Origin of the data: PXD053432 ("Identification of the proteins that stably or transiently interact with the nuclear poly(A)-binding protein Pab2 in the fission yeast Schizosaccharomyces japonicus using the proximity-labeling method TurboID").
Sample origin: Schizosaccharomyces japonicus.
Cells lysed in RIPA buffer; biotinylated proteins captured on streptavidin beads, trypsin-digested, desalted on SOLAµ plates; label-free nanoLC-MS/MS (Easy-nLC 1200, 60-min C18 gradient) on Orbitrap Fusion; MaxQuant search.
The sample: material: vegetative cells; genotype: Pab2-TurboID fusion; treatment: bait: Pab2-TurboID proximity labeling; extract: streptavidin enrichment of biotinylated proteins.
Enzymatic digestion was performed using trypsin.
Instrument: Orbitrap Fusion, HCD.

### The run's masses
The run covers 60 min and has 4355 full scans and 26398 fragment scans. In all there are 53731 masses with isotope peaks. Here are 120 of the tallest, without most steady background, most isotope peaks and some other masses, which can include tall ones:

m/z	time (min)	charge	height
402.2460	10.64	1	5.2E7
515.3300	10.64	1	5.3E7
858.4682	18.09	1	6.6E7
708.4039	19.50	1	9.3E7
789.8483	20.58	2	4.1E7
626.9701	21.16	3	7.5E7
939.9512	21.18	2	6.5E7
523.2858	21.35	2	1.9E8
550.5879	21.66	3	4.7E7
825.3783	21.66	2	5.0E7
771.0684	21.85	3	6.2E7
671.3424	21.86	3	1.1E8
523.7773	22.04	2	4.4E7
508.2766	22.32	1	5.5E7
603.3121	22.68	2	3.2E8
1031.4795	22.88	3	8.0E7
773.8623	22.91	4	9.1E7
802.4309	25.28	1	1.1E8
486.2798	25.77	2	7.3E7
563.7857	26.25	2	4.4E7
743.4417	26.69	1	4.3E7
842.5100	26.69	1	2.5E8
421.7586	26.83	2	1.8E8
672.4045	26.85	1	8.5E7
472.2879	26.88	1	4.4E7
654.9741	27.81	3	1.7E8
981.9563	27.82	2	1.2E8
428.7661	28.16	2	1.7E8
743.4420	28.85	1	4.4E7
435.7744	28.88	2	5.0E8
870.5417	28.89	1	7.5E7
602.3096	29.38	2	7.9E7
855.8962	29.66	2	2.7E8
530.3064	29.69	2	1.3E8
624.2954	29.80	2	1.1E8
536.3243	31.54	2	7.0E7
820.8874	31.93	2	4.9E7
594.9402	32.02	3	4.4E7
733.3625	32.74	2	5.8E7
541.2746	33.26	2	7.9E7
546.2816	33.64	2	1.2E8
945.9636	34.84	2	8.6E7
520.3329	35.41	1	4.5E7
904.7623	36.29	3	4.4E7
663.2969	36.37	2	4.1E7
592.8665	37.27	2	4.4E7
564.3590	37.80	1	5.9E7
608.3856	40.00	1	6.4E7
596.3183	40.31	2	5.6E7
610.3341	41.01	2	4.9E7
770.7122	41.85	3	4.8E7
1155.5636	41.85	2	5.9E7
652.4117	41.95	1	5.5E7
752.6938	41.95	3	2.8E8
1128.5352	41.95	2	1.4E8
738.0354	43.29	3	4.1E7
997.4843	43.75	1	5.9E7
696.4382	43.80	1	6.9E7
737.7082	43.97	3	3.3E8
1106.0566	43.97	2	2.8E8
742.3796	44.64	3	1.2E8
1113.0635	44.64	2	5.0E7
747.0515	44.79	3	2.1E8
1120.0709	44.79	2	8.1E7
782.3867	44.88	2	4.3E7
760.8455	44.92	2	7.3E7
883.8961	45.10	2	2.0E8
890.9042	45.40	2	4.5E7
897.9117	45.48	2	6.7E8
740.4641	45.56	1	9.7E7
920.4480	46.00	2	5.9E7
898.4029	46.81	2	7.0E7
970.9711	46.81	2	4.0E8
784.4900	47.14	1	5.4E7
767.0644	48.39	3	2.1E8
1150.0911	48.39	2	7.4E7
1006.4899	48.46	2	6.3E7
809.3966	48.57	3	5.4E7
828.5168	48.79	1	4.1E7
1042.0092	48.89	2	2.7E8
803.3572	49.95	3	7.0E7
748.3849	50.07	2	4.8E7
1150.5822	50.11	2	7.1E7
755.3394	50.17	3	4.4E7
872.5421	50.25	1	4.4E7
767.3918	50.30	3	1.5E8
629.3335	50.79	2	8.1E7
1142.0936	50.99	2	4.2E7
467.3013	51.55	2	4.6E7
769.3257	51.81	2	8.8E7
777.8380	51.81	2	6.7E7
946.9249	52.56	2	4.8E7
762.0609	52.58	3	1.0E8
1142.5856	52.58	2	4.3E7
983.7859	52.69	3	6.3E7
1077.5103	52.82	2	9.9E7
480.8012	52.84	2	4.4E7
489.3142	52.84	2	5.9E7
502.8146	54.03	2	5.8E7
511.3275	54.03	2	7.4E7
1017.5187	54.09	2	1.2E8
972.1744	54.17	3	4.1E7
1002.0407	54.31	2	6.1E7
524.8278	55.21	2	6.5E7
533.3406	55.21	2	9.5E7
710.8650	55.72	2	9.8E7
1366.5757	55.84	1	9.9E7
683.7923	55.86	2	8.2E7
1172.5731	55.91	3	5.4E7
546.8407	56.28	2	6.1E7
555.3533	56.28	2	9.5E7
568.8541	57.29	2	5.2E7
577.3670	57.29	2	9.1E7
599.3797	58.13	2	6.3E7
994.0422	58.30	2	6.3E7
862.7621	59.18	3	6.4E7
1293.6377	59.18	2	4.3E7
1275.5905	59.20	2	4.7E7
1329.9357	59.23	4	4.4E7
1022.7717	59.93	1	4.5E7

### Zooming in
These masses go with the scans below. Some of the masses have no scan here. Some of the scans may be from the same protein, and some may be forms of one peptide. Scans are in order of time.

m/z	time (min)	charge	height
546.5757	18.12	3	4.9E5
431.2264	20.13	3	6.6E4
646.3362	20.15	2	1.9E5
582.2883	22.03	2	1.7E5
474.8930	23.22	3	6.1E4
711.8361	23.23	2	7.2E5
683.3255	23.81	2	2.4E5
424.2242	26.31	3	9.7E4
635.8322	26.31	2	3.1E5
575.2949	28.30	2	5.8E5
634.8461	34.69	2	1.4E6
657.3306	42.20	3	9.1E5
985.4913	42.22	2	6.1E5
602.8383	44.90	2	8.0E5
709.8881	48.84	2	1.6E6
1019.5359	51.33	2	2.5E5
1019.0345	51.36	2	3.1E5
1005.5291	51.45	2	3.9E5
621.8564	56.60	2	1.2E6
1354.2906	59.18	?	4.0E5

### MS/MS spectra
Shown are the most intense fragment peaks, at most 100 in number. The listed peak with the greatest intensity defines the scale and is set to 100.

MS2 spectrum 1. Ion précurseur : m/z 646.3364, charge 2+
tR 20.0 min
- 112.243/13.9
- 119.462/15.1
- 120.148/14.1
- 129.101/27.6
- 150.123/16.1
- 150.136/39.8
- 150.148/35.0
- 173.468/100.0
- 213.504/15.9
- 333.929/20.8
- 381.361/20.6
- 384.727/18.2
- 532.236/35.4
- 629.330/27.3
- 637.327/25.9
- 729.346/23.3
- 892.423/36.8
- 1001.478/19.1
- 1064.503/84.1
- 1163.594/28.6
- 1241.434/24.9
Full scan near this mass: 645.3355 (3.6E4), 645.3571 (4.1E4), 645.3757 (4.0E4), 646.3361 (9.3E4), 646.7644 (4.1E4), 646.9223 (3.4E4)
Peak labels:
* 729.346 = y7
* 892.423 = y8
* 1064.503 = y10
* 637.327 = p-H2O 2+
Candidates:
1. KVTAYVEGPDGR (highly likely, 90%)

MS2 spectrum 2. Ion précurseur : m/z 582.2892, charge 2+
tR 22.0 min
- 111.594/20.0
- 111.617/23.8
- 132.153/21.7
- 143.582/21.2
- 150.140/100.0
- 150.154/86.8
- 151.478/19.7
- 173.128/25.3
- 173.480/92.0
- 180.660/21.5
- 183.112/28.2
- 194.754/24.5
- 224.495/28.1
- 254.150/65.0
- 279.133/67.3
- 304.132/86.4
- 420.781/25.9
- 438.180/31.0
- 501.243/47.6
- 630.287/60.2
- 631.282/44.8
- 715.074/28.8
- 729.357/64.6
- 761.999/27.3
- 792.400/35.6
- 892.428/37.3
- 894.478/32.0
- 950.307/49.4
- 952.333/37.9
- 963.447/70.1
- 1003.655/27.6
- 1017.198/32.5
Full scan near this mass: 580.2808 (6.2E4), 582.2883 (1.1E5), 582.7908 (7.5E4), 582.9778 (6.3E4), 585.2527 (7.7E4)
Peak labels:
* 501.243 = y5
* 630.287 = y6
* 729.357 = y7
* 892.428 = y8
* 963.447 = y9
* 183.112 = b2-H2O
* 254.150 = b3-H2O
* 173.128 = a2
Candidates:
1. VTAYVEGPDGR (almost certain, 99%)

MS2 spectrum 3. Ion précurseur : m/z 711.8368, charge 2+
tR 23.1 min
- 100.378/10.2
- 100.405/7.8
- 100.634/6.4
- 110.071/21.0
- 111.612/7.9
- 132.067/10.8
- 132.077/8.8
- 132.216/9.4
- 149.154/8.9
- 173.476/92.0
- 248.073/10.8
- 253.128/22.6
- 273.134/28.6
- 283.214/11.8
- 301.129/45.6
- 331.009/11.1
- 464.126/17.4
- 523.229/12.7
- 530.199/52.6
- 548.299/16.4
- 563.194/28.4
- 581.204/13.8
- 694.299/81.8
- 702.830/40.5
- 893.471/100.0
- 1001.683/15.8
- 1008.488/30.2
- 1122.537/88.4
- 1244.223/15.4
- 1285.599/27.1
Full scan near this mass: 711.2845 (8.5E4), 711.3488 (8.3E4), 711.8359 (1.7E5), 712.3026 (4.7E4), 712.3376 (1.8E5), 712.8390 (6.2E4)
Peak labels:
* 548.299 = y6
* 893.471 = y9
* 1008.488 = y10
* 1122.537 = y11
* 1285.599 = y12
* 301.129 = b2
* 530.199 = b4
* 273.134 = a2
* 702.830 = p-H2O 2+
* 110.071 = imm. H
Candidates:
1. HYNDPTFASSGVK (highly likely, 90%)

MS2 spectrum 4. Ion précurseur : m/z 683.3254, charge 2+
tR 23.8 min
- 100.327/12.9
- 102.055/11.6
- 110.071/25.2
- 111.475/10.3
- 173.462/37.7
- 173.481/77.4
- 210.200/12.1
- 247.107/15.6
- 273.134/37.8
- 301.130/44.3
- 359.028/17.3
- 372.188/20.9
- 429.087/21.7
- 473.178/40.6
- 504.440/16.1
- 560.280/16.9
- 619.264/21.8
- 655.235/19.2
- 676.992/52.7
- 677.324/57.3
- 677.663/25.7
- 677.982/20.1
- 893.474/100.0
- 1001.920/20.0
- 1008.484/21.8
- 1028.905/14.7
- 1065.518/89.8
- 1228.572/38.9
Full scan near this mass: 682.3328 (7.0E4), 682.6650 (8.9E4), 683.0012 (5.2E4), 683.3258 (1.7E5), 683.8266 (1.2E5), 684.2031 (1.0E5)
Peak labels:
* 893.474 = y9
* 1008.484 = y10
* 1065.518 = y11
* 1228.572 = y12
* 301.130 = b2
* 473.178 = b4
* 273.134 = a2
* 110.071 = imm. H
Candidates:
1. HYGDPTFASSGVK (highly likely, 90%)

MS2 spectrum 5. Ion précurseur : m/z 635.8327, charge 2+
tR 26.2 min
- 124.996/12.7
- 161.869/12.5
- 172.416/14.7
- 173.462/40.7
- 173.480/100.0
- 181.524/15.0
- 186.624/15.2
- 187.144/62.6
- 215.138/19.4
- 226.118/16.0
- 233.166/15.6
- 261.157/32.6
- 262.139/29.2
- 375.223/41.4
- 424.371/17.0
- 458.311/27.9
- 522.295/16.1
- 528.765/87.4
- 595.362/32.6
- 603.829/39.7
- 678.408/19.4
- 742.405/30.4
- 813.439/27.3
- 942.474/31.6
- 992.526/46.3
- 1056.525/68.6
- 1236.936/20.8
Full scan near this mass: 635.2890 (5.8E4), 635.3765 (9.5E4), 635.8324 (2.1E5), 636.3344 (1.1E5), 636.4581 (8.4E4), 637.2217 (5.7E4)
Peak labels:
* 458.311 = y4
* 595.362 = y5
* 742.405 = y6
* 813.439 = y7
* 942.474 = y8
* 1056.525 = y9
* 528.765 = y9 2+
* 215.138 = b2
* 678.408 = y6-CH4SO
* 992.526 = y9-CH4SO
* 187.144 = a2
* 603.829 = p-CH4SO 2+
Candidates:
1. TINEAM(ox)HLGLR (almost certain, 99%)

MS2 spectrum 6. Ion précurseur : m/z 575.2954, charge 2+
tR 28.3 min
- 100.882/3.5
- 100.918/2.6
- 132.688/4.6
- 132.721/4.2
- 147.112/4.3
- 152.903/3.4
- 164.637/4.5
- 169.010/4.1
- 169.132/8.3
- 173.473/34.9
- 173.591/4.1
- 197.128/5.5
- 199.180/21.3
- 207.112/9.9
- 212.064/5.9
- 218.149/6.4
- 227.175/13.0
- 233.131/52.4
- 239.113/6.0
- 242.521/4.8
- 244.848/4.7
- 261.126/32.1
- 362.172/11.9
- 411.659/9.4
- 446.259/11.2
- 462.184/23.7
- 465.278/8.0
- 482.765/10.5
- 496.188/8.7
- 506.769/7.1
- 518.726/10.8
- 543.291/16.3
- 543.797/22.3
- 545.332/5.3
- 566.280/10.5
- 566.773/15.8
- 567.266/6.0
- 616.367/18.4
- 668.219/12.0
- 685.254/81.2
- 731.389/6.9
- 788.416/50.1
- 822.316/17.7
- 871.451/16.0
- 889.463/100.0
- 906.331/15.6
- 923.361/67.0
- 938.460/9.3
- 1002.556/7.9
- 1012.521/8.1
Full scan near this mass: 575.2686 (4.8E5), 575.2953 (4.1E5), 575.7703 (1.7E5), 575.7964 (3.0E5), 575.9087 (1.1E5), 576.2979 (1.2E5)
Peak labels:
* 147.112 = y1
* 218.149 = y2
* 446.259 = y4
* 545.332 = y5
* 616.367 = y6
* 731.389 = y7
* 788.416 = y8
* 889.463 = y9
* 1002.556 = y10
* 261.126 = b2
* 362.172 = b3
* 871.451 = y9-H2O
* 197.128 = b2-CH4SO
* 233.131 = a2
* 543.291 = p-CH4SO 2+
* 566.280 = p-H2O 2+
* 566.773 = p-NH3 2+
Candidates:
1. M(ox)LTGDAVDIAK (almost certain, 99%)

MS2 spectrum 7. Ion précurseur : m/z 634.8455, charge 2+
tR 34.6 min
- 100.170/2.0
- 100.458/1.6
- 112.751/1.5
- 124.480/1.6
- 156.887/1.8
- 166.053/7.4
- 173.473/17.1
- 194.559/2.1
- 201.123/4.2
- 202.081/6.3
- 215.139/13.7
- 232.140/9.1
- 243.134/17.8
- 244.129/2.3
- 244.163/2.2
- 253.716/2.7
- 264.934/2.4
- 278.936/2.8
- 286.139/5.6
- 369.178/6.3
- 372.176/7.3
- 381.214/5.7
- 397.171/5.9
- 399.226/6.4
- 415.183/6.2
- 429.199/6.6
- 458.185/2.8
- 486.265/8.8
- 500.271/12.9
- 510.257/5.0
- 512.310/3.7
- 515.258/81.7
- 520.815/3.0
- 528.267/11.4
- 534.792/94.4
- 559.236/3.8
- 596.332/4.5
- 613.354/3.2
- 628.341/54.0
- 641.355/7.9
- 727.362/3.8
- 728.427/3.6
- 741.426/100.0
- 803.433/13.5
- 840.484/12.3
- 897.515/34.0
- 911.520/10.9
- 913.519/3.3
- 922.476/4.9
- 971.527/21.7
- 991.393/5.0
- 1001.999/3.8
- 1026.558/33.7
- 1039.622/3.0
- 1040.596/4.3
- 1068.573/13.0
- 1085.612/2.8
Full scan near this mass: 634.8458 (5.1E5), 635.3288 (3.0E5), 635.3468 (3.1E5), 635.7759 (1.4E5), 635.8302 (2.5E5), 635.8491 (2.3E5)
Peak labels:
* 232.140 = y2
* 515.258 = y5
* 628.341 = y6
* 741.426 = y7
* 897.515 = y9
* 1026.558 = y10
* 243.134 = b2
* 372.176 = b3
* 429.199 = b4
* 528.267 = b5
* 641.355 = b6
* 510.257 = b5-H2O
* 215.139 = a2
* 500.271 = a5
* 613.354 = a6
* 286.139 = int EGV
* 399.226 = int EGVI
* 415.183 = int EEGV
Candidates:
1. LEEGVIIPADGR (almost certain, 99%)

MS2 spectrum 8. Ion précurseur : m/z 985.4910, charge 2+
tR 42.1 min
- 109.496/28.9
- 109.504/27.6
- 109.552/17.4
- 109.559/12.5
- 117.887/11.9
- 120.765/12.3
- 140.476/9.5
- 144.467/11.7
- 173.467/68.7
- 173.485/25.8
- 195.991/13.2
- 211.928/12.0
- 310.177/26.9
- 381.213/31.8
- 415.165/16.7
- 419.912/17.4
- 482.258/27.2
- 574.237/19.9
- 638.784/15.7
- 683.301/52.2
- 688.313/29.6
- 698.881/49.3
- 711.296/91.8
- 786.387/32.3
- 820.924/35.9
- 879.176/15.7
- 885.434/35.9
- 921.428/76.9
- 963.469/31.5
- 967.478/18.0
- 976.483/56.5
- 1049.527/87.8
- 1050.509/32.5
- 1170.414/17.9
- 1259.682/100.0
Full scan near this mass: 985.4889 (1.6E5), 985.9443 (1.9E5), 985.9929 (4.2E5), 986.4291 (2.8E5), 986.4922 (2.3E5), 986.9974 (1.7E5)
Peak labels:
* 310.177 = y2
* 381.213 = y3
* 482.258 = y4
* 1259.682 = y11
* 698.881 = y12 2+
* 820.924 = y14 2+
* 885.434 = y15 2+
* 574.237 = b5
* 711.296 = b6
* 921.428 = b8
* 638.784 = b11 2+
* 688.313 = b12 2+
* 786.387 = b14-H2O 2+
* 683.301 = a6
* 976.483 = p-H2O 2+
Candidates:
1. TVEEDHPIPEEVLTAYK (almost certain, 99%)

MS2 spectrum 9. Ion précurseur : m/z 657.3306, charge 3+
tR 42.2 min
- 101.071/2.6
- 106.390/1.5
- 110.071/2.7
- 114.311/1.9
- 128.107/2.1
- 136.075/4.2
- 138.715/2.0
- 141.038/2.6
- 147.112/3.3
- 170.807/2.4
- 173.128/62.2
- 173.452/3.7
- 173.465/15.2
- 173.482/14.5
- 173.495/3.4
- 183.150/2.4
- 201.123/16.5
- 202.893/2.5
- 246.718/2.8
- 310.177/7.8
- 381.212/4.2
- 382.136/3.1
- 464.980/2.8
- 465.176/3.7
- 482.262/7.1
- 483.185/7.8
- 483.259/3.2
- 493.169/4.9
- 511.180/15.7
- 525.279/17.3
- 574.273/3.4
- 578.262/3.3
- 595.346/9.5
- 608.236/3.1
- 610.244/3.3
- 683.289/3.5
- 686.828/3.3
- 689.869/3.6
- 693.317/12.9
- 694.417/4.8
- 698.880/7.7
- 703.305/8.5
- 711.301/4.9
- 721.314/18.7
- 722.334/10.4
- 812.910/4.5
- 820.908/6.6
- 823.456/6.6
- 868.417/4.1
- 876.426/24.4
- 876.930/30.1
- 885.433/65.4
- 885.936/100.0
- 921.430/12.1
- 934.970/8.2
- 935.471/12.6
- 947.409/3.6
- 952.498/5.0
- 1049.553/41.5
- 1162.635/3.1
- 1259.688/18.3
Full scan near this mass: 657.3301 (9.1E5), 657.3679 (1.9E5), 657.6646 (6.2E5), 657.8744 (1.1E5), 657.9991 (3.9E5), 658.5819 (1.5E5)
Same neutral mass as scan 8, in a different charge state and at about the same time. The peaks in common include scan 8's b8, y2, y3, y4, y11, y12 2+, y14 2+ and y15 2+.
Peak labels:
* 147.112 = y1
* 310.177 = y2
* 381.212 = y3
* 482.262 = y4
* 595.346 = y5
* 694.417 = y6
* 823.456 = y7
* 952.498 = y8
* 1049.553 = y9
* 525.279 = y9 2+
* 1162.635 = y10
* 1259.688 = y11
* 698.880 = y12 2+
* 820.908 = y14 2+
* 885.433 = y15 2+
* 934.970 = y16 2+
* 201.123 = b2
* 711.301 = b6
* 921.430 = b8
* 574.273 = b10 2+
* 935.471 = y8-NH3
* 689.869 = y12-H2O 2+
* 876.426 = y15-H2O 2+
* 876.930 = y15-NH3 2+
* 173.128 = a2
* 382.136 = int EDH
* 511.180 = int EEDH
* 110.071 = imm. H
* 136.075 = imm. Y
* 885.936 = y15 2+ M+1
Candidates:
1. TVEEDHPIPEEVLTAYK (almost certain, 99%)

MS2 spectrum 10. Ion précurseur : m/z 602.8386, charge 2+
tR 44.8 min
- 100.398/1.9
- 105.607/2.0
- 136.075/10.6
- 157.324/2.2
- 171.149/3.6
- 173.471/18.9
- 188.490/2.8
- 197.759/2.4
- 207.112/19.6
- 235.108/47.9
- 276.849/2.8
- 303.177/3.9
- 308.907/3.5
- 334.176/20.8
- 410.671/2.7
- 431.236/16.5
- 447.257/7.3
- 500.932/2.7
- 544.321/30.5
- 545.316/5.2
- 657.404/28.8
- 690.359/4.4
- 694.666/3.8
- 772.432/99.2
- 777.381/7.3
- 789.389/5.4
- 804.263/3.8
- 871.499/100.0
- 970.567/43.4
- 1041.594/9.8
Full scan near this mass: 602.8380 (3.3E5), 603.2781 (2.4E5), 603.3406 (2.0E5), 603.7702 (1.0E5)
Peak labels:
* 303.177 = y2
* 431.236 = y3
* 544.321 = y4
* 657.404 = y5
* 772.432 = y6
* 871.499 = y7
* 970.567 = y8
* 235.108 = b2
* 334.176 = b3
* 207.112 = a2
* 136.075 = imm. Y
Candidates:
1. YAVVDILQQR (almost certain, 99%)

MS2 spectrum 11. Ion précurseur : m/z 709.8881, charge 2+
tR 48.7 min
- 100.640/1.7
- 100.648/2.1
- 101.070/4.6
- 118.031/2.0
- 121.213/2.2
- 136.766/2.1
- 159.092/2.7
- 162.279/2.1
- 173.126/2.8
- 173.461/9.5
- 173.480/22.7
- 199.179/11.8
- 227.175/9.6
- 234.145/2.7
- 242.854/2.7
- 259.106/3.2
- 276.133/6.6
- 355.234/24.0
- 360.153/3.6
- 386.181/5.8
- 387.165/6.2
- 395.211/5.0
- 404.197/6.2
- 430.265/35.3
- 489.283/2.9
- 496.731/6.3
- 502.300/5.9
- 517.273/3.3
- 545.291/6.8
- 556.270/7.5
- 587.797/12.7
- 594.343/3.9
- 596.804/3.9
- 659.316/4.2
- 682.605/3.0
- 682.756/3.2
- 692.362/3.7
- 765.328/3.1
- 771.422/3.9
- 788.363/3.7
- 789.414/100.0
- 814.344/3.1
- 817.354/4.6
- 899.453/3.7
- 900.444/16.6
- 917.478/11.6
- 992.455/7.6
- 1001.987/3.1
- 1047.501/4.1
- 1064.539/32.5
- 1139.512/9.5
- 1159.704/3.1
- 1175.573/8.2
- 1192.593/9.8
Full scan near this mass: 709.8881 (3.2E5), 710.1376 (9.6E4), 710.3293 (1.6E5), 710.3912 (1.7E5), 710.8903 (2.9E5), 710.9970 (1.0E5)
Peak labels:
* 234.145 = y2
* 430.265 = y4
* 545.291 = y5
* 692.362 = y6
* 789.414 = y7
* 395.211 = y7 2+
* 917.478 = y8
* 1064.539 = y9
* 1192.593 = y10
* 596.804 = y10 2+
* 227.175 = b2
* 355.234 = b3
* 502.300 = b4
* 899.453 = y8-H2O
* 900.444 = y8-NH3
* 1175.573 = y10-NH3
* 587.797 = y10-H2O 2+
* 199.179 = a2
* 276.133 = int QF
* 360.153 = int PFD
* 517.273 = int IQFQ
* 101.070 = imm. Q
Candidates:
1. IIQFQPFDPVSK (almost certain, 99%)

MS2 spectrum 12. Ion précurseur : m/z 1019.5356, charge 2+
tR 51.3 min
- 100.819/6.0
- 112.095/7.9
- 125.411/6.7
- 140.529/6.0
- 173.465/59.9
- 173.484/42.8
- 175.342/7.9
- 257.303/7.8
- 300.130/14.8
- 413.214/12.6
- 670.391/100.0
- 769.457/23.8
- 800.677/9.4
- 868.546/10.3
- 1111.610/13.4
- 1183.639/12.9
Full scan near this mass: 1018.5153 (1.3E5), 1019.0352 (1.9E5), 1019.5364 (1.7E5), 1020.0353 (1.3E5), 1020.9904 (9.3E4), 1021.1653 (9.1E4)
Peak labels:
* 670.391 = y6
* 769.457 = y7
* 1111.610 = y10
* 300.130 = b3
* 413.214 = b4
Candidates:
1. NGQLVDVEANEVVPGDILR via the M+1 peak (highly likely, 90%)

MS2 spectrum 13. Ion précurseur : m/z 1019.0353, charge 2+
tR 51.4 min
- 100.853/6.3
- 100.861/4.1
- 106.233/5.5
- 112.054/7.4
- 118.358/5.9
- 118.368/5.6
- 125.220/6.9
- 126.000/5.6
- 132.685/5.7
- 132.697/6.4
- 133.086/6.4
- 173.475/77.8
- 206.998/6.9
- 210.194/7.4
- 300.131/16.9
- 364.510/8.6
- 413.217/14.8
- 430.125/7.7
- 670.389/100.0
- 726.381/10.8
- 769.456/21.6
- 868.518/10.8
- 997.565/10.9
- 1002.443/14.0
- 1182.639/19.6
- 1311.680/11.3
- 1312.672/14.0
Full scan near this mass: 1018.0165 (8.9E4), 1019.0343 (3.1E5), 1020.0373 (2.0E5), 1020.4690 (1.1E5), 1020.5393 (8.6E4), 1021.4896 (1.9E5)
Peak labels:
* 670.389 = y6
* 769.456 = y7
* 868.518 = y8
* 997.565 = y9
* 1182.639 = y11
* 1311.680 = y12
* 300.131 = b3
* 413.217 = b4
* 726.381 = b7
Candidates:
1. NGQLVDVEANEVVPGDILR (highly likely, 90%)

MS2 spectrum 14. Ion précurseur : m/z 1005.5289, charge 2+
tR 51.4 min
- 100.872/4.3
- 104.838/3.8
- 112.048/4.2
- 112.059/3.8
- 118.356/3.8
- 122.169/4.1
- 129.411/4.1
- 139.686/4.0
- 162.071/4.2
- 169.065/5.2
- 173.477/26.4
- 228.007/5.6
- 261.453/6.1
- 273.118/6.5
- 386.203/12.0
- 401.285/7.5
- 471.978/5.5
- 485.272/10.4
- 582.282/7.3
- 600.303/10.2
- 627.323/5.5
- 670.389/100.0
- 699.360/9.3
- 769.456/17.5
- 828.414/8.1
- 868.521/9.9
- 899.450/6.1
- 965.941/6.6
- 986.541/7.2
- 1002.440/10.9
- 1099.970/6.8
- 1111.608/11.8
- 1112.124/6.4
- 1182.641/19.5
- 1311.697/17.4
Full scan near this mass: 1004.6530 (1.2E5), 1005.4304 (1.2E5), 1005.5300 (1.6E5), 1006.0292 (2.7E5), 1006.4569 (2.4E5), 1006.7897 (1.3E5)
Peak labels:
* 401.285 = y3
* 670.389 = y6
* 769.456 = y7
* 868.521 = y8
* 1111.608 = y10
* 1182.641 = y11
* 1311.697 = y12
* 273.118 = b3
* 386.203 = b4
* 485.272 = b5
* 600.303 = b6
* 699.360 = b7
* 828.414 = b8
* 899.450 = b9
* 582.282 = b6-H2O
Candidates:
1. SGQLVDVEANEVVPGDILR (almost certain, 99%)

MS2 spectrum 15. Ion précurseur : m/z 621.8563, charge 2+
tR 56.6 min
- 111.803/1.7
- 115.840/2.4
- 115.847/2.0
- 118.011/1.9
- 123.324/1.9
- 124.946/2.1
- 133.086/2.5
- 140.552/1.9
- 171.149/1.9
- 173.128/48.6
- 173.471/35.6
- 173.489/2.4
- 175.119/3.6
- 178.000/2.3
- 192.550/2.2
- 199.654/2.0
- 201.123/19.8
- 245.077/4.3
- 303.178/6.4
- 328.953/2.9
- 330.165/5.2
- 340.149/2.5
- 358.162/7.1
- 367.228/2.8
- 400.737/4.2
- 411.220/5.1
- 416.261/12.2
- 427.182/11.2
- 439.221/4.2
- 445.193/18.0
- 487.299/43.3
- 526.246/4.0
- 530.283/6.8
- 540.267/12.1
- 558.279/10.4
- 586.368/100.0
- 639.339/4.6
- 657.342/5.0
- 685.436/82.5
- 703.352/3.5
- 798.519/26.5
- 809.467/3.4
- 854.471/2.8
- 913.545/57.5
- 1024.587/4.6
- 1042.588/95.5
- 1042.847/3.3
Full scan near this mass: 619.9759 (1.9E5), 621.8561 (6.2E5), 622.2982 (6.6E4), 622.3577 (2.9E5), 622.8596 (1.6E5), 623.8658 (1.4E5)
Peak labels:
* 175.119 = y1
* 303.178 = y2
* 416.261 = y3
* 487.299 = y4
* 586.368 = y5
* 685.436 = y6
* 798.519 = y7
* 913.545 = y8
* 1042.588 = y9
* 201.123 = b2
* 330.165 = b3
* 445.193 = b4
* 558.279 = b5
* 657.342 = b6
* 1024.587 = y9-H2O
* 427.182 = b4-H2O
* 540.267 = b5-H2O
* 639.339 = b6-H2O
* 173.128 = a2
* 530.283 = a5
* 245.077 = int ED
* 340.149 = int IED-H2O
* 358.162 = int IED
Candidates:
1. SIEDLVVALQR (almost certain, 99%)

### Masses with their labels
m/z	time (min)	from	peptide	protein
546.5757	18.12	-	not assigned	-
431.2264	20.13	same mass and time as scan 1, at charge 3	KVTAYVEGPDGR	Plasma membrane ATPase (B6JZT9)
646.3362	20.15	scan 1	KVTAYVEGPDGR	Plasma membrane ATPase (B6JZT9)
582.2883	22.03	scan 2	VTAYVEGPDGR	Plasma membrane ATPase (B6JZT9)
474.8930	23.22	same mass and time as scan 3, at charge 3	HYNDPTFASSGVK	Plasma membrane ATPase (B6JZT9)
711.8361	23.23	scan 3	HYNDPTFASSGVK	Plasma membrane ATPase (B6JZT9)
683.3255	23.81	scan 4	HYGDPTFASSGVK	a variant or close relative of Plasma membrane ATPase (B6JZT9)
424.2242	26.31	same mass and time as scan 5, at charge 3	TINEAM(ox)HLGLR	Plasma membrane ATPase (B6JZT9)
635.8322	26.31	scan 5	TINEAM(ox)HLGLR	Plasma membrane ATPase (B6JZT9)
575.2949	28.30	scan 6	M(ox)LTGDAVDIAK	Plasma membrane ATPase (B6JZT9)
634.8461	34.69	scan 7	LEEGVIIPADGR	Plasma membrane ATPase (B6JZT9)
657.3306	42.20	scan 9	TVEEDHPIPEEVLTAYK	Plasma membrane ATPase (B6JZT9)
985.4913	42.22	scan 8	TVEEDHPIPEEVLTAYK	Plasma membrane ATPase (B6JZT9)
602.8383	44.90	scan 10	YAVVDILQQR	Plasma membrane ATPase (B6JZT9)
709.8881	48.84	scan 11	IIQFQPFDPVSK	Plasma membrane ATPase (B6JZT9)
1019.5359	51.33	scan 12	NGQLVDVEANEVVPGDILR via the M+1 peak	Plasma membrane ATPase (B6JZT9)
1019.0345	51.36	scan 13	NGQLVDVEANEVVPGDILR	Plasma membrane ATPase (B6JZT9)
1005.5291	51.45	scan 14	SGQLVDVEANEVVPGDILR	a variant or close relative of Plasma membrane ATPase (B6JZT9)
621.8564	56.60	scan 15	SIEDLVVALQR	Plasma membrane ATPase (B6JZT9)
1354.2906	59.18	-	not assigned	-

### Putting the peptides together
- Scans 1, 2, 3, 4, 5, 6, 7, 8, 9, 10, 11, 12, 13, 14 and 15: 13 peptides of Plasma membrane ATPase (SJAG_01129, B6JZT9) or of its close relatives.